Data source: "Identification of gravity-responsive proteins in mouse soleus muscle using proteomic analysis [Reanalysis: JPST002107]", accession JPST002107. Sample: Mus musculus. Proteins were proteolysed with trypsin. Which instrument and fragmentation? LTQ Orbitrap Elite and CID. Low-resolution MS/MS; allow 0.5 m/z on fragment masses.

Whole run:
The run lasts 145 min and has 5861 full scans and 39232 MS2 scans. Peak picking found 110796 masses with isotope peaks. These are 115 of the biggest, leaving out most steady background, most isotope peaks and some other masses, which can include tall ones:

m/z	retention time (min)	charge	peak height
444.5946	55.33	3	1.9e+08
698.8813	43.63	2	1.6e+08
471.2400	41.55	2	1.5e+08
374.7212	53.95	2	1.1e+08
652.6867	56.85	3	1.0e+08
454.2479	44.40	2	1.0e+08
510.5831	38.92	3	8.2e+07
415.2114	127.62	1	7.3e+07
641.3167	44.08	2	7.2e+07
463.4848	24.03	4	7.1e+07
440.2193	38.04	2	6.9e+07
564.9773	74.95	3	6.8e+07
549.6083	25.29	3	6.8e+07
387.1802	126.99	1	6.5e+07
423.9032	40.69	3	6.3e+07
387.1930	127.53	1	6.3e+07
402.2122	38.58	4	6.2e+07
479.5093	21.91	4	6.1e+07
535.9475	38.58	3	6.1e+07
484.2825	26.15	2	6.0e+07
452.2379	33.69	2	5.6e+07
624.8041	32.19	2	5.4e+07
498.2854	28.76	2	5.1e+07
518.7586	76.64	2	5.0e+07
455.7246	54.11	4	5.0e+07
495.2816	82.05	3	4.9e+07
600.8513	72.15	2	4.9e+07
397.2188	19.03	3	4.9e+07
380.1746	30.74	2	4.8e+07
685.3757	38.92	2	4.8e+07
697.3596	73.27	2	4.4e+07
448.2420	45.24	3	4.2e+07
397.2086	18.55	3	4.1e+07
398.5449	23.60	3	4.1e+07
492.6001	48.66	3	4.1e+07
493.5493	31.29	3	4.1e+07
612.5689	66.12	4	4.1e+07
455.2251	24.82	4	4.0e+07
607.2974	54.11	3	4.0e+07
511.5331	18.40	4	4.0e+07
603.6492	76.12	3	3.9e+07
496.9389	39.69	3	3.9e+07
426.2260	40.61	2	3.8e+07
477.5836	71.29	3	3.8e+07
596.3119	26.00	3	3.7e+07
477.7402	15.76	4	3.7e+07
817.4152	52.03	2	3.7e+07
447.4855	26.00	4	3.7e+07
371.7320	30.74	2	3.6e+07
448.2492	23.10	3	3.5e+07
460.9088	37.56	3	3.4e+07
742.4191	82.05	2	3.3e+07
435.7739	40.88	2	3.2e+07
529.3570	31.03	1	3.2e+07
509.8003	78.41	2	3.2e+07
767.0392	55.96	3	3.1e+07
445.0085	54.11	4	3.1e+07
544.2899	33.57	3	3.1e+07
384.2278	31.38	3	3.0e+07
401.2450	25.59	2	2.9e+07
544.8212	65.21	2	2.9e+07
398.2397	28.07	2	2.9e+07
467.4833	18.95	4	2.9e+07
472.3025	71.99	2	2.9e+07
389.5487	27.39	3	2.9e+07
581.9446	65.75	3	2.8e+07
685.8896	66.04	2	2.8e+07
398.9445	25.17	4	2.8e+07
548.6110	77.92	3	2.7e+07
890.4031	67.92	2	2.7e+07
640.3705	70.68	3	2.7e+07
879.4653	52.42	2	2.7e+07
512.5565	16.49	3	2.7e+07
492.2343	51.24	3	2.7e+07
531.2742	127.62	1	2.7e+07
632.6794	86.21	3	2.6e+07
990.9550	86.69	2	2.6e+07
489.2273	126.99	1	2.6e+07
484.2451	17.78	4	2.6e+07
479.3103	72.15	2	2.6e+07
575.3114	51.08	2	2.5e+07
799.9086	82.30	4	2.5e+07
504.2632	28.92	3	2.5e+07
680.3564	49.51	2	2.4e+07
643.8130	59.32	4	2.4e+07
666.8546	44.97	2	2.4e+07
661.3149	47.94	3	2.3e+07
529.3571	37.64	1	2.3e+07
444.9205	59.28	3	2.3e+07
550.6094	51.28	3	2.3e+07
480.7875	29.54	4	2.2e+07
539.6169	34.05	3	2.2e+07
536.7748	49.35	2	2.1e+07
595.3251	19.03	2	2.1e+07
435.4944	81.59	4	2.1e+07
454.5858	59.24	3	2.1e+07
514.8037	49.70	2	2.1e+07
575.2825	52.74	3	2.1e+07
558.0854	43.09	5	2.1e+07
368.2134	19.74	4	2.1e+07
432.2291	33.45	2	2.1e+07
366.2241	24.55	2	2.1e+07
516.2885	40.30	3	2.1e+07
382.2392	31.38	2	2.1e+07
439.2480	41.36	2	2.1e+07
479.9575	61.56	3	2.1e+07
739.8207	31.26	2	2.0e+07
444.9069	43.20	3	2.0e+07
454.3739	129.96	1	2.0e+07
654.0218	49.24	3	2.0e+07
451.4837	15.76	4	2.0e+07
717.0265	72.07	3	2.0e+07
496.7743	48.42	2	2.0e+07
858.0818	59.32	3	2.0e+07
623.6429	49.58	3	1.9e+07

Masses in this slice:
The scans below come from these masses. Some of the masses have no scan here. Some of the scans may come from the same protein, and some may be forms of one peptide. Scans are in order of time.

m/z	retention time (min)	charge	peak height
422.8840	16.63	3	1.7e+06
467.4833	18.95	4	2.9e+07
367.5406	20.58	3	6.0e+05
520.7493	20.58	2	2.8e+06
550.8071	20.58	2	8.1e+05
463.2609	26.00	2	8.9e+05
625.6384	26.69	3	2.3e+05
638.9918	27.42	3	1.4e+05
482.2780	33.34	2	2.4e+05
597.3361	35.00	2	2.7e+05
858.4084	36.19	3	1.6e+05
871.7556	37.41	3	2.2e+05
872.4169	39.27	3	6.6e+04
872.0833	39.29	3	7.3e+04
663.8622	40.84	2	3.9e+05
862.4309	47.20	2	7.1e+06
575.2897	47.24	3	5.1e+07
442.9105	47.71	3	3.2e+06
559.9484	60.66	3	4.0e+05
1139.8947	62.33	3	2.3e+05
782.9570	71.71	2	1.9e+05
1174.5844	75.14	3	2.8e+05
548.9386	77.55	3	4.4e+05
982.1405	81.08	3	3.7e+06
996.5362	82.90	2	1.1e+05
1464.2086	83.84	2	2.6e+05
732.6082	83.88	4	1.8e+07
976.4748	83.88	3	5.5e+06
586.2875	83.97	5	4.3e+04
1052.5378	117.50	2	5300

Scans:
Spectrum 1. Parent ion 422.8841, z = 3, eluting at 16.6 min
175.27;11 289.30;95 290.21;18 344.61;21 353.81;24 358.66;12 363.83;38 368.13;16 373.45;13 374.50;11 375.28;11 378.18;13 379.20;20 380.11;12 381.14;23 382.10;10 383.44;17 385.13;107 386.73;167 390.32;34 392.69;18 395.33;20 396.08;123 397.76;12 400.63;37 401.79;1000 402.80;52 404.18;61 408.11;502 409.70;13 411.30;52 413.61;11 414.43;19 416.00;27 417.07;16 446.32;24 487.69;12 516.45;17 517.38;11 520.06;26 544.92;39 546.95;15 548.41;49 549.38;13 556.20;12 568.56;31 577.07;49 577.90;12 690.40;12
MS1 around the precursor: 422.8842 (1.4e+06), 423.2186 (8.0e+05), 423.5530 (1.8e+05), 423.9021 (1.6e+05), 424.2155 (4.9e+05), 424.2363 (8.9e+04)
Peak annotations:
y4++	289.30
y5++	353.81
y9+++	385.13
b7++	395.33
y8++	548.41
Best match: (cam)-GGNM(ox)KEVFRR
Confidence: 20%
Next best: GGNM(ox)K(cam)EVFRR [15%]; GGNM(ox)KE(cam)VFRR [5%]
The peaks do not settle the modification site.
Source protein: Creatine kinase M-type (Ckm, P07310), if the peptide is right

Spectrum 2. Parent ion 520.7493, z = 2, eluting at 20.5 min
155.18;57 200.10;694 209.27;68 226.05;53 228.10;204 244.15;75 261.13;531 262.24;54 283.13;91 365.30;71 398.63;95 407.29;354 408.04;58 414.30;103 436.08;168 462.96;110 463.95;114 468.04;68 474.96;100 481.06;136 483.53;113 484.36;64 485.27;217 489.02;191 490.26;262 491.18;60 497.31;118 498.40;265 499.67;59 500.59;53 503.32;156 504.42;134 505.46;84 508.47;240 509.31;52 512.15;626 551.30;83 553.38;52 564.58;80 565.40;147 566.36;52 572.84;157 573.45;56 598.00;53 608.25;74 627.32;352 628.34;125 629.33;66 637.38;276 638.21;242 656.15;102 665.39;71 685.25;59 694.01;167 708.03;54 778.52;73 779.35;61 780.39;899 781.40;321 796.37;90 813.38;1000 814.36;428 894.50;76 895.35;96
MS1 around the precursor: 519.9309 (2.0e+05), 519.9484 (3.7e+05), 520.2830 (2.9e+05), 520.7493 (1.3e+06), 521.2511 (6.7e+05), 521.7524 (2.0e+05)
Peak annotations: no ion series assigned
Best match: no reliable match

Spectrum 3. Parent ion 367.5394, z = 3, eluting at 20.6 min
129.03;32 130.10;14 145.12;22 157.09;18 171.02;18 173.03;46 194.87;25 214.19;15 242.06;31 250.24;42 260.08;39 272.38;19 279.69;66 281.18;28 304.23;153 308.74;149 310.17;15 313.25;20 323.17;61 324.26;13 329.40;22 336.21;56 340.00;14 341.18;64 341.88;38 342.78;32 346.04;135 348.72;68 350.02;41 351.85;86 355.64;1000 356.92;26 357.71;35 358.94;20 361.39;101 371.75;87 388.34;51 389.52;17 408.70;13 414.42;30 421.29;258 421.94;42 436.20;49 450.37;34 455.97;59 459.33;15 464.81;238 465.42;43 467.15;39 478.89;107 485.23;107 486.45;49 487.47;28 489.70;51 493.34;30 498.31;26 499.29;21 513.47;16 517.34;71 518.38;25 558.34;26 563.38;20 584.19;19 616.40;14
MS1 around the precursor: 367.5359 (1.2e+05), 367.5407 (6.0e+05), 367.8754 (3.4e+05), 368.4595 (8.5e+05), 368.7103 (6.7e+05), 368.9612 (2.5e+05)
Peak annotations:
a1	145.12
b1	173.03
b5++	308.74
b7++	421.29
y8++	464.81
y4	485.23
b4	517.34
b4 isotope	518.38
Best match: (cam)-DTSRVQPIK
Confidence: 85%
Next best: DGSVAIASKPR [5%]
Different peptides fit this precursor.
Source protein: Small ribosomal subunit protein eS28 (Rps28, P62858)

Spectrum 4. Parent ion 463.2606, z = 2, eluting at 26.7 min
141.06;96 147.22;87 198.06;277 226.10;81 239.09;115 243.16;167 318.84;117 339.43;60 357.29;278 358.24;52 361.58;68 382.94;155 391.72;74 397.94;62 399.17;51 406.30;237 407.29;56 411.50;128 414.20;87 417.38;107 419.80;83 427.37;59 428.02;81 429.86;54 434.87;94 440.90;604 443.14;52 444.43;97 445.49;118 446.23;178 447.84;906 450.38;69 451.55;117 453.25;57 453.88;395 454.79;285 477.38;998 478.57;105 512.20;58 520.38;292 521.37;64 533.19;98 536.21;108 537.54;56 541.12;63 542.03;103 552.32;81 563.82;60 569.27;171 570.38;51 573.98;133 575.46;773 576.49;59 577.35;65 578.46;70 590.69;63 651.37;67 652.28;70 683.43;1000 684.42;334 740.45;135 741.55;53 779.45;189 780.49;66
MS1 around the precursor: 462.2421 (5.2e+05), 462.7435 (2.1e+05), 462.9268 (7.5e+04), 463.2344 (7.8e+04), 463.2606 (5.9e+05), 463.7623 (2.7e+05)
Peak annotations:
y1	147.22
b2-NH3	226.10
b2	243.16
y3	357.29
y3 isotope	358.24
b3	406.30
b3 isotope	407.29
y6++	434.87
p-H2O++	453.88
y4	520.38
y4 isotope	521.37
b4-NH3	552.32
b4	569.27
b4 isotope	570.38
y5	683.43
y5 isotope	684.42
b6	779.45
b6 isotope	780.49
Best match: GK(cam)YYPLK
Confidence: 35%
Next best: (cam)-GKYYPLK [5%]
The peaks do not settle the modification site.
Source protein: Creatine kinase M-type (Ckm, P07310), if the peptide is right

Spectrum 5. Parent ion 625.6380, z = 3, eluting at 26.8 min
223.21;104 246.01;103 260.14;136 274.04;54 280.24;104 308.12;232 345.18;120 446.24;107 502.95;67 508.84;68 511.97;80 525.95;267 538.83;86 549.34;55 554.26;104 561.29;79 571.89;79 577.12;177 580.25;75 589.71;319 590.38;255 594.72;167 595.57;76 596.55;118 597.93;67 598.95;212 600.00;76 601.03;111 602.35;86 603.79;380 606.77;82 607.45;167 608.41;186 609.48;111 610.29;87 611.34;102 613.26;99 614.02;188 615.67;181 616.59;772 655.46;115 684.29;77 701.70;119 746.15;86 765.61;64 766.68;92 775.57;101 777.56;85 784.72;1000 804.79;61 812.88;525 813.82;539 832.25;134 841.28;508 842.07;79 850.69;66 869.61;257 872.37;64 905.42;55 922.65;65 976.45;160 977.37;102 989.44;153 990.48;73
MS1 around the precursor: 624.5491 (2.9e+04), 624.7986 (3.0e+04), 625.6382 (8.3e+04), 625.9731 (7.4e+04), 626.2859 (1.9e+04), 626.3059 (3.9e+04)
Peak annotations:
a2	223.21
y2	246.01
y3	345.18
y8++	554.26
y14+++	580.25
y10++	655.46
b11++	701.70
y12++	777.56
y13++	812.88
y14++	869.61
Best match: HIAEDSDRK(cam)YEEVAR
Confidence: 30%
Next best: H(cam)IAEDSDRKYEEVAR [10%]; HIAEDSD(cam)RKYEEVAR [10%]; (cam)-HIAEDSDRKYEEVAR [10%]
The peaks do not settle the modification site.
Source protein: Tropomyosin beta chain (Tpm2, P58774), if the peptide is right

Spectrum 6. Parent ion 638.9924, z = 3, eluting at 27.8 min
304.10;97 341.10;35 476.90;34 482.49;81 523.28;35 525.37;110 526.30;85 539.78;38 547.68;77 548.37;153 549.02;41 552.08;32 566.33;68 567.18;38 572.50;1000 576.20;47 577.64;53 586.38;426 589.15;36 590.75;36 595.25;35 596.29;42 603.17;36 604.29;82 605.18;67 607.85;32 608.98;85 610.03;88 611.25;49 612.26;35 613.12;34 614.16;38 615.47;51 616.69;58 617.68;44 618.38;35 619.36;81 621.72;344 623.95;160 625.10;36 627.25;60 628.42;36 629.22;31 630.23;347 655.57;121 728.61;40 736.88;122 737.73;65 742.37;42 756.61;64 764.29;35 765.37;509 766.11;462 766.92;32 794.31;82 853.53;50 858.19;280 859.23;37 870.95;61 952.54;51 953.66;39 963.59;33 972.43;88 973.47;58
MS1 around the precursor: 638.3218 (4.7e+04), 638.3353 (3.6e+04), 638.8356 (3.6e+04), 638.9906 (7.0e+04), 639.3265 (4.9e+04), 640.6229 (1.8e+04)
Peak annotations:
y2	304.10
y9++	548.37
y14+++	572.50
y5	604.29
y15+++	610.03
y11++	655.57
y12++	736.88
y6	764.29
y13++	765.37
y14++	858.19
b15++	870.95
Best match: SIK(cam)GYTLPPHC(cam)SRGER
Confidence: 60%
Next best: (cam)-SIKGYTLPPHC(cam)SRGER [15%]
The peaks do not settle the modification site.
Source protein: Creatine kinase M-type (Ckm, P07310), if the peptide is right

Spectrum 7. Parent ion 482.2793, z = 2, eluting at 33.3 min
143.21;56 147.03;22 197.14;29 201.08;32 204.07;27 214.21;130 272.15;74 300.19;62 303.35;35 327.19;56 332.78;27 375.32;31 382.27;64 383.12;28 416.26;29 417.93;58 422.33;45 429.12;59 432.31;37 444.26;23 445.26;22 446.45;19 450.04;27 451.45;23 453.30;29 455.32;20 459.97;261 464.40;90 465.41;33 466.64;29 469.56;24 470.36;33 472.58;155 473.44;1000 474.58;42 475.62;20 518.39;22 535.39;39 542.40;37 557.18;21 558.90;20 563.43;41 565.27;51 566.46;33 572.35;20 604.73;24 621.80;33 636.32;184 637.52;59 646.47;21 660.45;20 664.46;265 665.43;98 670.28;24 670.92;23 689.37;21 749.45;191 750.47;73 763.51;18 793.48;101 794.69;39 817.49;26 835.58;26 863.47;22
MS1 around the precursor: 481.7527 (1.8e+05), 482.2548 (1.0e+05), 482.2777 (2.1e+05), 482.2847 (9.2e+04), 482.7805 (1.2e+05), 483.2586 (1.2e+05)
Peak annotations:
a1	143.21
a2	272.15
b2	300.19
y3	422.33
p-H2O++	473.44
y4-NH3	518.39
y4	535.39
b4	542.40
y5-H2O	646.47
y5	664.46
y5 isotope	665.43
b5	689.37
y6	793.48
b6	817.49
Best match: (cam)-IEEIFKK
Confidence: 85%
Source protein: Creatine kinase M-type (Ckm, P07310)

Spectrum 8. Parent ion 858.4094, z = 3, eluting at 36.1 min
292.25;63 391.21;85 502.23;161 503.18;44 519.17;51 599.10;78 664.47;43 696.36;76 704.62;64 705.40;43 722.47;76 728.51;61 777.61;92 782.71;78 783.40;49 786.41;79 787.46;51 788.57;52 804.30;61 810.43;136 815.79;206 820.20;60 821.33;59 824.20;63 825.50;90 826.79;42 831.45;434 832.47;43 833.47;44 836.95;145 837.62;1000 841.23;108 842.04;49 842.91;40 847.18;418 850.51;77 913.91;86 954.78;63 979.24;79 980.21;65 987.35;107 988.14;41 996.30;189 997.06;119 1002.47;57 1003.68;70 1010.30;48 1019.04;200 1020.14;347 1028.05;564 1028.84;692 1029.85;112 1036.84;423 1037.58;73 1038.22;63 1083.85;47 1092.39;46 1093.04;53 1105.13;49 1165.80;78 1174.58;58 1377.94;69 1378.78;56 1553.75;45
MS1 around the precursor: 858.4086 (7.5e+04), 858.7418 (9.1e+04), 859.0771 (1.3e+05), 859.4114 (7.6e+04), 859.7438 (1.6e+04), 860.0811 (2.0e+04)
Peak annotations:
b3	391.21
y4	502.23
y4 isotope	503.18
b4	519.17
y13-H2O++	777.61
y8	996.30
b8	1002.47
y17-H2O++	1019.04
y17++	1028.05
b17++	1036.84
b18++	1105.13
y13-H2O	1553.75
Best match: LNYKPQEEYPDLSKHNN(deam)HM(ox)AK
Confidence: 75%
Next best: LNYKPQEEYPDLSKHN(deam)NHM(ox)AK [20%]
The peaks do not settle the modification site.
Source protein: Creatine kinase M-type (Ckm, P07310)

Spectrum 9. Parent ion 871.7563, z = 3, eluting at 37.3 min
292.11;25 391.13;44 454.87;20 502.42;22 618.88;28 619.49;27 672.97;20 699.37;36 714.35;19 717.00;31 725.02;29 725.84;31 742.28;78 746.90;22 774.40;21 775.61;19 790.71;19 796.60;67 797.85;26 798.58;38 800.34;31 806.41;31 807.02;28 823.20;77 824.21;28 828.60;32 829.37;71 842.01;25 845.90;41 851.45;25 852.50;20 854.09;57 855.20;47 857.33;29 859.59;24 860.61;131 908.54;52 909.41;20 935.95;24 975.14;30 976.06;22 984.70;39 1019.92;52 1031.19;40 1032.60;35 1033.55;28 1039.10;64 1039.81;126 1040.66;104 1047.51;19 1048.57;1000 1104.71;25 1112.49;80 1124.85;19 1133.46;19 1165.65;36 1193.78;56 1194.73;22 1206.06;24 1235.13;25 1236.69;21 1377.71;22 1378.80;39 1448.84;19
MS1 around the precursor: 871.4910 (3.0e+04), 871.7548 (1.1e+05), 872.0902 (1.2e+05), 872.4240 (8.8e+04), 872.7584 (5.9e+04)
Peak annotations:
b3	391.13
y10++	618.88
y6	714.35
y12++	725.02
y13++	806.41
y7	908.54
y7 isotope	909.41
y17-NH3++	1039.81
b9	1165.65
y19++	1193.78
y10	1236.69
b11	1377.71
y12	1448.84
Best match: LNYKPQEEYPDLSKH(cam)NNHMAK
Confidence: 20%
Next best: LNYKPQEEYPDLSK(cam)HNNHMAK [10%]
The peaks do not settle the modification site.
Source protein: Creatine kinase M-type (Ckm, P07310), if the peptide is right

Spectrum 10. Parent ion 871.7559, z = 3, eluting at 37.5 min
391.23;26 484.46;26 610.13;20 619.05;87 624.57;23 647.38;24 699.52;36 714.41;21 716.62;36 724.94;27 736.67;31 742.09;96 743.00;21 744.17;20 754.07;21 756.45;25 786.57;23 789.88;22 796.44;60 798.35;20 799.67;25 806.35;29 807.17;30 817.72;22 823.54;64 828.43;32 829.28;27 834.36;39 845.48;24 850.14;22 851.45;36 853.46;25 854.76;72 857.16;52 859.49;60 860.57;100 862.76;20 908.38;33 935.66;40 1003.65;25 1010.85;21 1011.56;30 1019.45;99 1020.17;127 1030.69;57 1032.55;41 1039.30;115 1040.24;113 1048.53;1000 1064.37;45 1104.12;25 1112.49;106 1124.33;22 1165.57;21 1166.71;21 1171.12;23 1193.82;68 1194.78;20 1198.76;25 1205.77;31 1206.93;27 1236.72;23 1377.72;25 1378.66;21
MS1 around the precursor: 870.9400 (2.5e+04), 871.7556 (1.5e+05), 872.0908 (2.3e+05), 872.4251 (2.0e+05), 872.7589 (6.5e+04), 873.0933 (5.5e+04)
Peak annotations:
b3	391.23
y10++	619.05
y6	714.41
y12++	724.94
y18+++	742.09
y13++	806.35
b14++	853.46
y7	908.38
y15++	935.66
y8-NH3	1019.45
y17-H2O++ or y17-NH3++	1039.30
y18++	1112.49
b9	1165.57
y19++	1193.82
b19++	1198.76
y10	1236.72
b11	1377.72
b11 isotope	1378.66
Best match: LNYKPQEEYPDLSKH(cam)NNHMAK
Confidence: 35%
Next best: LNYKPQEEYPDLSK(cam)HNNHMAK [30%]
The peaks do not settle the modification site.
Source protein: Creatine kinase M-type (Ckm, P07310), if the peptide is right

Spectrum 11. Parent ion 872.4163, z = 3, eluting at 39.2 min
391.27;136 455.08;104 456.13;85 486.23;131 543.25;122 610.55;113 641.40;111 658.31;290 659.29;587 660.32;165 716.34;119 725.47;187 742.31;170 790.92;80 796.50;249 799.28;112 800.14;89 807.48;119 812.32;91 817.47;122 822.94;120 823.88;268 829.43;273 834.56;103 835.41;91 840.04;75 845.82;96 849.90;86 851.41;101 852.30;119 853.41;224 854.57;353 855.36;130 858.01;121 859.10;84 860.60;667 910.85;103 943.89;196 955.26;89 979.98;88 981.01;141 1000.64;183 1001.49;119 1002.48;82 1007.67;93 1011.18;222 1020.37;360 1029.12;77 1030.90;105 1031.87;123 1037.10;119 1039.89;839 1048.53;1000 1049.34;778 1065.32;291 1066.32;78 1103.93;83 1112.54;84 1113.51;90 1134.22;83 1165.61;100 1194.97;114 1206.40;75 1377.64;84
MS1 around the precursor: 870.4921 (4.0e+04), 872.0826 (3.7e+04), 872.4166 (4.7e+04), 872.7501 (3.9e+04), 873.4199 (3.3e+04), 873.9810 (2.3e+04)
Peak annotations: no ion series assigned
Best match: unidentified

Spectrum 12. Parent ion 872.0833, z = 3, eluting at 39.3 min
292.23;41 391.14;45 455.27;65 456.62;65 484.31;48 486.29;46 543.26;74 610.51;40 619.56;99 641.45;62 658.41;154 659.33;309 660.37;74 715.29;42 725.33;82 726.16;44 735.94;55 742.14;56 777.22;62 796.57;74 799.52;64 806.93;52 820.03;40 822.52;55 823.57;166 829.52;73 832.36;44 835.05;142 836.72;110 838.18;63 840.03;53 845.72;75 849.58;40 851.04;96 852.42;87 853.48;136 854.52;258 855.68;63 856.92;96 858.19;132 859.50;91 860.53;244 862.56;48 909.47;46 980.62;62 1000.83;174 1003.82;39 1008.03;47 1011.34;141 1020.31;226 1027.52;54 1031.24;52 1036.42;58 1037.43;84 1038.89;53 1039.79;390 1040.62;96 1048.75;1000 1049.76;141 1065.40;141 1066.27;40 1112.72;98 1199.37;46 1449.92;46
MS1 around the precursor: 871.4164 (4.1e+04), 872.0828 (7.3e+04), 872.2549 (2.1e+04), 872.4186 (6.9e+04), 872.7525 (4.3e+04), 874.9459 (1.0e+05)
Peak annotations: no ion series assigned
Best match: unassigned

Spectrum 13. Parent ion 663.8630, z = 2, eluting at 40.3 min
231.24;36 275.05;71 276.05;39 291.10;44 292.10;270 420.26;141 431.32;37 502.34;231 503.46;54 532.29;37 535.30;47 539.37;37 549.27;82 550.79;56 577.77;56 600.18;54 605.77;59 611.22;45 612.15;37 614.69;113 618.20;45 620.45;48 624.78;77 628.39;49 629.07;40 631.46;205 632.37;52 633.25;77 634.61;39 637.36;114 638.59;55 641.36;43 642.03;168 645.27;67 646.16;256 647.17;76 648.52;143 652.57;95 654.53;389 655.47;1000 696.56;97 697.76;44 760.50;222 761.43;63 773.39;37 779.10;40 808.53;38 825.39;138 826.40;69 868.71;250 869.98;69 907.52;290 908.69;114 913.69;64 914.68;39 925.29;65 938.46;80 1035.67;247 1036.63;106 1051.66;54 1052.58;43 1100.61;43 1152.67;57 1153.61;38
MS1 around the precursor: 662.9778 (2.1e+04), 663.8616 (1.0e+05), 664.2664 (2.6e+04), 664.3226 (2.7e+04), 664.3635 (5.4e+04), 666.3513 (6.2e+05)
Peak annotations:
b2	292.10
b3	420.26
y4	502.34
y4 isotope	503.46
a4	539.37
b4-H2O	549.27
y5	631.46
y5 isotope	632.37
p-H2O++	654.53
y6	760.50
y6 isotope	761.43
b6	825.39
b6 isotope	826.40
y7	907.52
y7 isotope	908.69
b7	938.46
y8	1035.67
y8 isotope	1036.63
b8	1051.66
b8 isotope	1052.58
b9	1152.67
b9 isotope	1153.61
Best match: H(cam)PKFEEILTR
Confidence: 40%
Next best: (cam)-HPKFEEILTR [30%]
The peaks do not settle the modification site.
Source protein: Creatine kinase M-type (Ckm, P07310), if the peptide is right

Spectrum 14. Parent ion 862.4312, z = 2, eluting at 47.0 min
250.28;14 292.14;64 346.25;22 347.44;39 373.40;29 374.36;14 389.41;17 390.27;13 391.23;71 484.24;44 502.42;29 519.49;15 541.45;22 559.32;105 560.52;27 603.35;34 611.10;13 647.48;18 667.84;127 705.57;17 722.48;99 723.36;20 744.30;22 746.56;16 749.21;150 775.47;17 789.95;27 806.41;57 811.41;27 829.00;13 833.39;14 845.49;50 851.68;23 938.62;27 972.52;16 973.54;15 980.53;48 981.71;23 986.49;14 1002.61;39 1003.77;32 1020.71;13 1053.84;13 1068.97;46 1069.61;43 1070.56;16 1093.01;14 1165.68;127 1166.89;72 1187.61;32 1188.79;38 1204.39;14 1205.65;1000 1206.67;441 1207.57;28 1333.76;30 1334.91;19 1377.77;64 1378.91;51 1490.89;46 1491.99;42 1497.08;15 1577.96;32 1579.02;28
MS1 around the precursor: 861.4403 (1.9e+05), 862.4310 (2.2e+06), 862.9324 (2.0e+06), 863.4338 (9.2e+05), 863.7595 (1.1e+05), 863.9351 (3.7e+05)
Peak annotations:
y3	347.44
b3-H2O	373.40
b3	391.23
b4-NH3	502.42
y5-H2O	541.45
y5	559.32
y5 isotope	560.52
y10++	603.35
y6	722.48
y6 isotope	723.36
y12++	749.21
a7	845.49
y8	980.53
y8 isotope	981.71
b8	1002.61
b9	1165.68
y10-H2O	1187.61
y10-NH3	1188.79
y10	1205.65
y10 isotope	1206.67
y11	1333.76
y11 isotope	1334.91
b11	1377.77
b11 isotope	1378.91
b12	1490.89
b12 isotope	1491.99
b13	1577.96
b13 isotope	1579.02
Best match: LNYKPQEEYPDLSK
Confidence: 99%
Source protein: Creatine kinase M-type (Ckm, P07310)

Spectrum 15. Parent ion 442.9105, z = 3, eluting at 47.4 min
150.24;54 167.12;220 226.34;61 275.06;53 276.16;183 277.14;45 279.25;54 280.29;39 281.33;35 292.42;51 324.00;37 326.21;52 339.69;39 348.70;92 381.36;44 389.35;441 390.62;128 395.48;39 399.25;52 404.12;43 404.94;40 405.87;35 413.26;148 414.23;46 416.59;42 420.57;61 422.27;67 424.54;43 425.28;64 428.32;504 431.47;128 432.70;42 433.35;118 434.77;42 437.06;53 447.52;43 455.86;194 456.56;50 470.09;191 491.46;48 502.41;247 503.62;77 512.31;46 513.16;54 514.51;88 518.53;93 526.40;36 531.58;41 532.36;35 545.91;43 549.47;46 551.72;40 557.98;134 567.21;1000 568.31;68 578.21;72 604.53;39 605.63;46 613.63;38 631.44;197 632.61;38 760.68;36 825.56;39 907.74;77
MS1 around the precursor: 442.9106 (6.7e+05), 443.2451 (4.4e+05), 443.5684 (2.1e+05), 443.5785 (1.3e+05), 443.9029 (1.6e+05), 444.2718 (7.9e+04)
Peak annotations:
a1	167.12
y2	276.16
b5++	348.70
y3	389.35
b6++	413.26
b7++	470.09
y4	502.41
y8++	518.53
b8++	526.40
y9-H2O++	557.98
y9++ or b4	567.21
y5	631.44
y5 isotope	632.61
b6	825.56
Best match: (cam)-HPKFEEILTR
Confidence: 35%
Next best: H(cam)PKFEEILTR [35%]
The peaks do not settle the modification site.
Source protein: Creatine kinase M-type (Ckm, P07310), if the peptide is right

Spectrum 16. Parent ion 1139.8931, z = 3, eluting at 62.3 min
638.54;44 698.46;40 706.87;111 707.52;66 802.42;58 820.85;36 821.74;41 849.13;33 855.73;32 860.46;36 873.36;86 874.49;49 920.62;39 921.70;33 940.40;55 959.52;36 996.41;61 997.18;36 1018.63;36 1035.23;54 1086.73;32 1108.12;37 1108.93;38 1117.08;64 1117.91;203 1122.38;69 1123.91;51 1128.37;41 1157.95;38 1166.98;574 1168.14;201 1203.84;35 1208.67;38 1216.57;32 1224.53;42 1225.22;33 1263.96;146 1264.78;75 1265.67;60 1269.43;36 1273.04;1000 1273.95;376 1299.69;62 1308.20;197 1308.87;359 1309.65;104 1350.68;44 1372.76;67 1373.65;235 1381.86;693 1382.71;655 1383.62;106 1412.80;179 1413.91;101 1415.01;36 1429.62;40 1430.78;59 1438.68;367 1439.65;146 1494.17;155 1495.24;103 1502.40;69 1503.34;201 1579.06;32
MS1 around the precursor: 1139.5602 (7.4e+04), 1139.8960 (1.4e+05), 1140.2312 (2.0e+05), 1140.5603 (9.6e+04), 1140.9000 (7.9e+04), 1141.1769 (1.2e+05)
Peak annotations:
y12++	706.87
b8	802.42
y7	860.46
b9	873.36
b9 isotope	874.49
y19++	1117.91
y20++	1166.98
y21++	1224.53
y22++	1273.04
y23++	1308.87
y24-NH3++ or y24-H2O++	1373.65
y24++	1381.86
y12	1412.80
y12 isotope	1413.91
y25++	1438.68
y26-H2O++ or y26-NH3++	1494.17
Best match: GGAEVQIFAPDVPQ(deam)MHVIDHTKGEPSERESR
Confidence: 20%
Next best: GGAEVQIFAPDVPQMHVIDHTKGEPSERESR via the M+1 peak [15%]
Source protein: Glutamine amidotransferase-like class 1 domain-containing protein 3, mitochondrial (Gatd3, Q9D172), if the peptide is right

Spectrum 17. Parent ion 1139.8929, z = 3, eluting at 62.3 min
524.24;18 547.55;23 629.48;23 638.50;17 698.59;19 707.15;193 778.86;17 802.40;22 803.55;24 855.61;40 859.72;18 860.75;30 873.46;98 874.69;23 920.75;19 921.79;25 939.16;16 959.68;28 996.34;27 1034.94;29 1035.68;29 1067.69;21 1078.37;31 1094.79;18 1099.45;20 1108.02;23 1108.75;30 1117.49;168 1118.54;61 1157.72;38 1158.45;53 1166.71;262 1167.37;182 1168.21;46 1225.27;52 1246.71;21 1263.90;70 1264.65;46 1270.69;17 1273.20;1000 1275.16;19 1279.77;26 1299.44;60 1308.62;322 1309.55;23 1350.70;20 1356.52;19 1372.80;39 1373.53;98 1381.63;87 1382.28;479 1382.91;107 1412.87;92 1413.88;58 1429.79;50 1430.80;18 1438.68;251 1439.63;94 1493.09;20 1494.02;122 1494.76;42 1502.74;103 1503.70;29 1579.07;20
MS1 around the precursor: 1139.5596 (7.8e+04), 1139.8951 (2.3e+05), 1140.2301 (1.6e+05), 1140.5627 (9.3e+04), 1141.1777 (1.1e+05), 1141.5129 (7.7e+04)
Peak annotations:
y12++ or y18-H2O+++	707.15
b8	802.40
b9	873.46
y28+++	1078.37
y19++	1117.49
y20++	1167.37
y22++	1273.20
b24++	1279.77
y23++	1308.62
y24-H2O++ or y24-NH3++	1373.53
y24++	1382.28
y12	1412.87
y12 isotope	1413.88
y25-H2O++	1429.79
y25++	1438.68
y26-H2O++	1494.02
y26++	1502.74
Best match: GGAEVQIFAPDVPQ(deam)MHVIDHTKGEPSERESR
Confidence: 65%
Source protein: Glutamine amidotransferase-like class 1 domain-containing protein 3, mitochondrial (Gatd3, Q9D172), if the peptide is right

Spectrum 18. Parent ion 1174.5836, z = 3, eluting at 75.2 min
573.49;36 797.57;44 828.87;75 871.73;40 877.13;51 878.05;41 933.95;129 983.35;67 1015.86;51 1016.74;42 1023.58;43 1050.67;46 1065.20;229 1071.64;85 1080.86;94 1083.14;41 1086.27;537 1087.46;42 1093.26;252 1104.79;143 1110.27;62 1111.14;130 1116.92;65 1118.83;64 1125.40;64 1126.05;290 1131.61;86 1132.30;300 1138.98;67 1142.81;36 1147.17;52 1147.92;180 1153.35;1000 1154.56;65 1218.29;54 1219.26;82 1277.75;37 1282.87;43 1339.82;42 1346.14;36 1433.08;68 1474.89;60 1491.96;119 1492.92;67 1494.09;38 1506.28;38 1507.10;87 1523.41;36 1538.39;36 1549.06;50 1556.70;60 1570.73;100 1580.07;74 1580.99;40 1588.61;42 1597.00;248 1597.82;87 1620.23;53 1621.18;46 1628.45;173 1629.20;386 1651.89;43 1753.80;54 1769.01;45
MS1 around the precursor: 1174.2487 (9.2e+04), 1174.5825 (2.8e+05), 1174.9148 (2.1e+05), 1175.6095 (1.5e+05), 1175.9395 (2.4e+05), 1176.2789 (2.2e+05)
Peak annotations:
y17++	877.13
y18++	933.95
y19++	983.35
y10	1023.58
y11	1080.86
y29+++	1086.27
y21++	1093.26
y30+++	1131.61
y23++	1218.29
y24++	1282.87
y25++	1339.82
y26++	1433.08
y15-NH3	1474.89
y15 or b27++	1491.96
y27++	1506.28
b13	1556.70
y28++	1580.07
y29++	1628.45
y16	1651.89
b15	1769.01
Best match: AGHPFM(ox)WNEHLGYVLTC(cam)PSNLGTGLRGGVHVK via the M+1 peak
Confidence: 75%
Next best: AGHPFM(ox)WN(deam)EHLGYVLTC(cam)PSNLGTGLRGGVHVK [5%]
Source protein: Creatine kinase M-type (Ckm, P07310)

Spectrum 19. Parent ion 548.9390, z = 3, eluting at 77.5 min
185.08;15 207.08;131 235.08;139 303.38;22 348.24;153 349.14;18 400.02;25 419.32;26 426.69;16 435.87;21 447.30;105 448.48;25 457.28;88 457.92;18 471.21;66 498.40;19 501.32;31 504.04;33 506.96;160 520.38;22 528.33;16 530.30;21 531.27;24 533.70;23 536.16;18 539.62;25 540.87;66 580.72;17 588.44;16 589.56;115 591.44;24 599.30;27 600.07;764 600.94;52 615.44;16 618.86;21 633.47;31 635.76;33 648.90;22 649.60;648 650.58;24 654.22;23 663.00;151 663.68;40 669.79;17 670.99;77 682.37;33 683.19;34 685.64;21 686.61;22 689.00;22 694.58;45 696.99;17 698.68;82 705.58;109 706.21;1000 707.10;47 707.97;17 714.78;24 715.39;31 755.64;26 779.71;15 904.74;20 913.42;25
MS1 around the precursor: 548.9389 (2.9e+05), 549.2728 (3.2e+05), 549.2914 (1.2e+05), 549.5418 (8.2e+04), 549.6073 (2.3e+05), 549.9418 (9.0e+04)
Peak annotations:
a2	207.08
b2	235.08
b3	348.24
b4	447.30
b4 isotope	448.48
y7++	457.28
y8++	506.96
y9++	600.07
b5	633.47
y10++	649.60
y11++	706.21
y7	913.42
Best match: SFLVWVN(deam)EEDHLR
Confidence: 90%
Source protein: Creatine kinase M-type (Ckm, P07310)

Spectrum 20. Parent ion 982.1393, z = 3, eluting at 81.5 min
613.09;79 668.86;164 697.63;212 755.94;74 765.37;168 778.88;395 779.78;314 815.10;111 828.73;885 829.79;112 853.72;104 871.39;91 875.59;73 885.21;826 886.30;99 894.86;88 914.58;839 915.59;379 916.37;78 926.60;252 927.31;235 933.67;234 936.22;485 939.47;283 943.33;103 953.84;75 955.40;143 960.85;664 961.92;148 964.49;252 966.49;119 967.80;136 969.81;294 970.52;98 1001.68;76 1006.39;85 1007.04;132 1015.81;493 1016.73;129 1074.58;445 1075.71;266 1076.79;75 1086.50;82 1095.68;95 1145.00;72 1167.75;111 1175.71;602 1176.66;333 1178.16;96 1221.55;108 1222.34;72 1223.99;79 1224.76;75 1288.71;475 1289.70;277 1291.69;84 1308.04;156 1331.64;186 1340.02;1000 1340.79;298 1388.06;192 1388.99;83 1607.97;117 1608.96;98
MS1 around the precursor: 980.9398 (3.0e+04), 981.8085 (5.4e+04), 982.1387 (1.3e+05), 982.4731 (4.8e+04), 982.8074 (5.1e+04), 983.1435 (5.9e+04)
Peak annotations:
b11++	668.86
b12++	697.63
b13++	778.88
b14++	828.73
b15++	885.21
y9	914.58
y9 isotope	915.59
b16-H2O++	926.60
b8-H2O or y24+++	939.47
b17++	1015.81
y10	1074.58
y10 isotope	1075.71
b9	1086.50
y11	1175.71
y11 isotope	1176.66
b21++	1221.55
y12	1288.71
y12 isotope	1289.70
y23++	1340.02
y15	1607.97
y15 isotope	1608.96
Best match: AGHPFM(ox)WNEHLGYVLTC(cam)PSNLGTGLR via the M+1 peak
Confidence: 40%
Next best: AGHPFM(ox)WN(deam)EHLGYVLTC(cam)PSNLGTGLR [25%]
Either deamidation, or the instrument picked a heavier isotope.
Source protein: Creatine kinase M-type (Ckm, P07310), if the peptide is right

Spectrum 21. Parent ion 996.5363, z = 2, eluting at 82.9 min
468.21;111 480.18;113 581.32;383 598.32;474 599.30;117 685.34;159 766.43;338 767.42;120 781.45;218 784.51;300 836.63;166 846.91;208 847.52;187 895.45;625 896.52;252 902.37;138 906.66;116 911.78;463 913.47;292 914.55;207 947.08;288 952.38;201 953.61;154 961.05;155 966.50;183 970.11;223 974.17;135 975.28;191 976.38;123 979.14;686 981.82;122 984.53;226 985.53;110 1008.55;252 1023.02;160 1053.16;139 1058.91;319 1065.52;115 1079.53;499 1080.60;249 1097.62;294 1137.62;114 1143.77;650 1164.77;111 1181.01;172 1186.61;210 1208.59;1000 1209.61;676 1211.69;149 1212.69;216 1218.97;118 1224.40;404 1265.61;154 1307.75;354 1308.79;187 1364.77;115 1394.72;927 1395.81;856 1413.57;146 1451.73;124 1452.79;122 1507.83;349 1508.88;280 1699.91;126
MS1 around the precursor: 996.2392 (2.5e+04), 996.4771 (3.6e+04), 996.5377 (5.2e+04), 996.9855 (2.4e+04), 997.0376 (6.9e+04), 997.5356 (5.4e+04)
Peak annotations:
b4-NH3	468.21
y4	480.18
y5	581.32
b5	598.32
b5 isotope	599.30
b6	685.34
b7-H2O	766.43
y7	781.45
b7	784.51
y15++	846.91
y8	895.45
y16++	911.78
b8	913.47
b8 isotope	914.55
y17++	961.05
b9-H2O	966.50
b9	984.53
b9 isotope	985.53
y9	1008.55
y10	1079.53
b10	1097.62
y11	1208.59
y11 isotope	1209.61
b11	1211.69
y12	1307.75
y12 isotope	1308.79
y13	1394.72
y13 isotope	1395.81
y14	1507.83
y14 isotope	1508.88
Best match: AVEK(cam)LSVEALNSLTGEFK
Confidence: 70%
Source protein: Creatine kinase M-type (Ckm, P07310), if the peptide is right

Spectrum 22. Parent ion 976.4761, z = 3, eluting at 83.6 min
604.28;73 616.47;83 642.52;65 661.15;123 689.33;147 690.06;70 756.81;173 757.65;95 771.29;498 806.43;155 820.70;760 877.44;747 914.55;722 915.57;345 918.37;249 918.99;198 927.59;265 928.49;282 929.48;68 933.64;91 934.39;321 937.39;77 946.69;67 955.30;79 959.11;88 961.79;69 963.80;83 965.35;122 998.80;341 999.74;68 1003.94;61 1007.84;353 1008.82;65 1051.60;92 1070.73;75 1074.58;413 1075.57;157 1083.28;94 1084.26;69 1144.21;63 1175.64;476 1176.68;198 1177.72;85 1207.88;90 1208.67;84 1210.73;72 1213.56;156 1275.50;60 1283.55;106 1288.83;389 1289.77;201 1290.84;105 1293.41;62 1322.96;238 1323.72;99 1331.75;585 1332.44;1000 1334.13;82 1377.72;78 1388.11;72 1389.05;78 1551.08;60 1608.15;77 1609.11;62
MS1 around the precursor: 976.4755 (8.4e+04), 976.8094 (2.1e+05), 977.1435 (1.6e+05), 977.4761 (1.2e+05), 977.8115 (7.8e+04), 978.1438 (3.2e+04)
Peak annotations:
b10++	604.28
y6	616.47
b11++	661.15
b12++	689.33
b13++	771.29
b14++	820.70
y9	914.55
y9 isotope	915.57
b16++	927.59
b17++	1007.84
b9	1070.73
y10	1074.58
y10 isotope	1075.57
y20++	1144.21
y11	1175.64
y11 isotope	1176.68
b21++	1213.56
y12	1288.83
y12 isotope	1289.77
y23++	1331.75
b12	1377.72
y14	1551.08
Best match: AGHPFMWNEHLGYVLTC(cam)PSNLGTGLR
Confidence: 99%
Source protein: Creatine kinase M-type (Ckm, P07310)

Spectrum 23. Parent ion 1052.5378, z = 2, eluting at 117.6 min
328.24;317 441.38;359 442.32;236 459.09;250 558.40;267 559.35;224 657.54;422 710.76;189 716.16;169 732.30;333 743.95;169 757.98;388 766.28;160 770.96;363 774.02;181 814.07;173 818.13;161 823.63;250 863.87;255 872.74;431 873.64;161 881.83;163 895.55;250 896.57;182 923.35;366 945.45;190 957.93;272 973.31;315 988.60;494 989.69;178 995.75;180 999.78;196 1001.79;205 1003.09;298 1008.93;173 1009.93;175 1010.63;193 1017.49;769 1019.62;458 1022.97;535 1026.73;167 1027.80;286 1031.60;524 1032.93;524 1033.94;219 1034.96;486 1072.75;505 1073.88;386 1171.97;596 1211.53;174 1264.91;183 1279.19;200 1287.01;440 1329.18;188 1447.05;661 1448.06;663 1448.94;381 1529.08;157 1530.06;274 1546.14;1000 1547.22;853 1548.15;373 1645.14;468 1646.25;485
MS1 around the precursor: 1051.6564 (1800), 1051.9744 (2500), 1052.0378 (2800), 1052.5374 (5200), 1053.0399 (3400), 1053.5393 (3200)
Peak annotations:
y6	757.98
y7	872.74
y7 isotope	873.64
y16++	923.35
y8	1001.79
b9	1032.93
b9 isotope	1033.94
y9	1072.75
y9 isotope	1073.88
y10	1171.97
y11	1287.01
y12	1447.05
y12 isotope	1448.06
y13-NH3	1529.08
y13	1546.14
y13 isotope	1547.22
y14	1645.14
y14 isotope	1646.25
Best match: (carb)-SESLVVC(cam)DVAEDLVEKLR
Confidence: 30%
Source protein: Glia maturation factor beta (Gmfb, Q9CQI3), if the peptide is right

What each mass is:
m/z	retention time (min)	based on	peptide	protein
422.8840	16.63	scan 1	(cam)-GGNM(ox)KEVFRR (only a guess)	Ckm, if the peptide is right
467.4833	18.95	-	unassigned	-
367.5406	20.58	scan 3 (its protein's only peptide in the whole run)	(cam)-DTSRVQPIK	Rps28 (rests on one peptide)
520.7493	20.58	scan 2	unassigned	-
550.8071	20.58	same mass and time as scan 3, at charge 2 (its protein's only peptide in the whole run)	(cam)-DTSRVQPIK	Rps28 (rests on one peptide)
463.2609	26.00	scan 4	GK(cam)YYPLK (only a guess)	Ckm, if the peptide is right
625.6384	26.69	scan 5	HIAEDSDRK(cam)YEEVAR (only a guess)	Tpm2, if the peptide is right
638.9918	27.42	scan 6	SIK(cam)GYTLPPHC(cam)SRGER (uncertain)	Ckm, if the peptide is right
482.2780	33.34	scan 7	(cam)-IEEIFKK	Ckm
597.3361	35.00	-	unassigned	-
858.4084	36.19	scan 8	LNYKPQEEYPDLSKHNN(deam)HM(ox)AK (site uncertain)	Ckm
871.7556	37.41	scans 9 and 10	LNYKPQEEYPDLSKH(cam)NNHMAK (only a guess)	Ckm, if the peptide is right
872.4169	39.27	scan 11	unassigned	-
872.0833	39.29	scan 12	unassigned	-
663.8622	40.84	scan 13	H(cam)PKFEEILTR (only a guess)	Ckm, if the peptide is right
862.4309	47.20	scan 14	LNYKPQEEYPDLSK	Ckm
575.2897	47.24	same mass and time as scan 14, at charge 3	LNYKPQEEYPDLSK	Ckm
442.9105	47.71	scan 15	(cam)-HPKFEEILTR (only a guess)	Ckm, if the peptide is right
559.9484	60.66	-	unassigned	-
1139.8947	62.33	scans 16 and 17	GGAEVQIFAPDVPQ(deam)MHVIDHTKGEPSERESR (uncertain)	Gatd3, if the peptide is right
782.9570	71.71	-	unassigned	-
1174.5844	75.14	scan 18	AGHPFM(ox)WNEHLGYVLTC(cam)PSNLGTGLRGGVHVK via the M+1 peak (modification uncertain)	Ckm
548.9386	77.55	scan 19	SFLVWVN(deam)EEDHLR	Ckm
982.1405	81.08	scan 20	AGHPFM(ox)WNEHLGYVLTC(cam)PSNLGTGLR via the M+1 peak (only a guess)	Ckm, if the peptide is right
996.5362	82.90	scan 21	AVEK(cam)LSVEALNSLTGEFK (uncertain)	Ckm, if the peptide is right
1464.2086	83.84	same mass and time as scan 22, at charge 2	AGHPFMWNEHLGYVLTC(cam)PSNLGTGLR	Ckm
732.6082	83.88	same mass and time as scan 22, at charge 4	AGHPFMWNEHLGYVLTC(cam)PSNLGTGLR	Ckm
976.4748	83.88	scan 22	AGHPFMWNEHLGYVLTC(cam)PSNLGTGLR	Ckm
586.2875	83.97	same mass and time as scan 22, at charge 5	AGHPFMWNEHLGYVLTC(cam)PSNLGTGLR	Ckm
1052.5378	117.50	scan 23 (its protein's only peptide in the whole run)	(carb)-SESLVVC(cam)DVAEDLVEKLR (only a guess)	Gmfb, if the peptide is right (rests on one peptide)

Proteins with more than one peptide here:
- Scans 7, 8, 14, 18, 19 and 22: 6 peptides of Creatine kinase M-type (Ckm, P07310). These scans cover residues 12-32, 224-236 and 260-298 of its 381 residues. Scans 1, 4, 6, 9, 10, 13, 15, 20 and 21 may belong here too.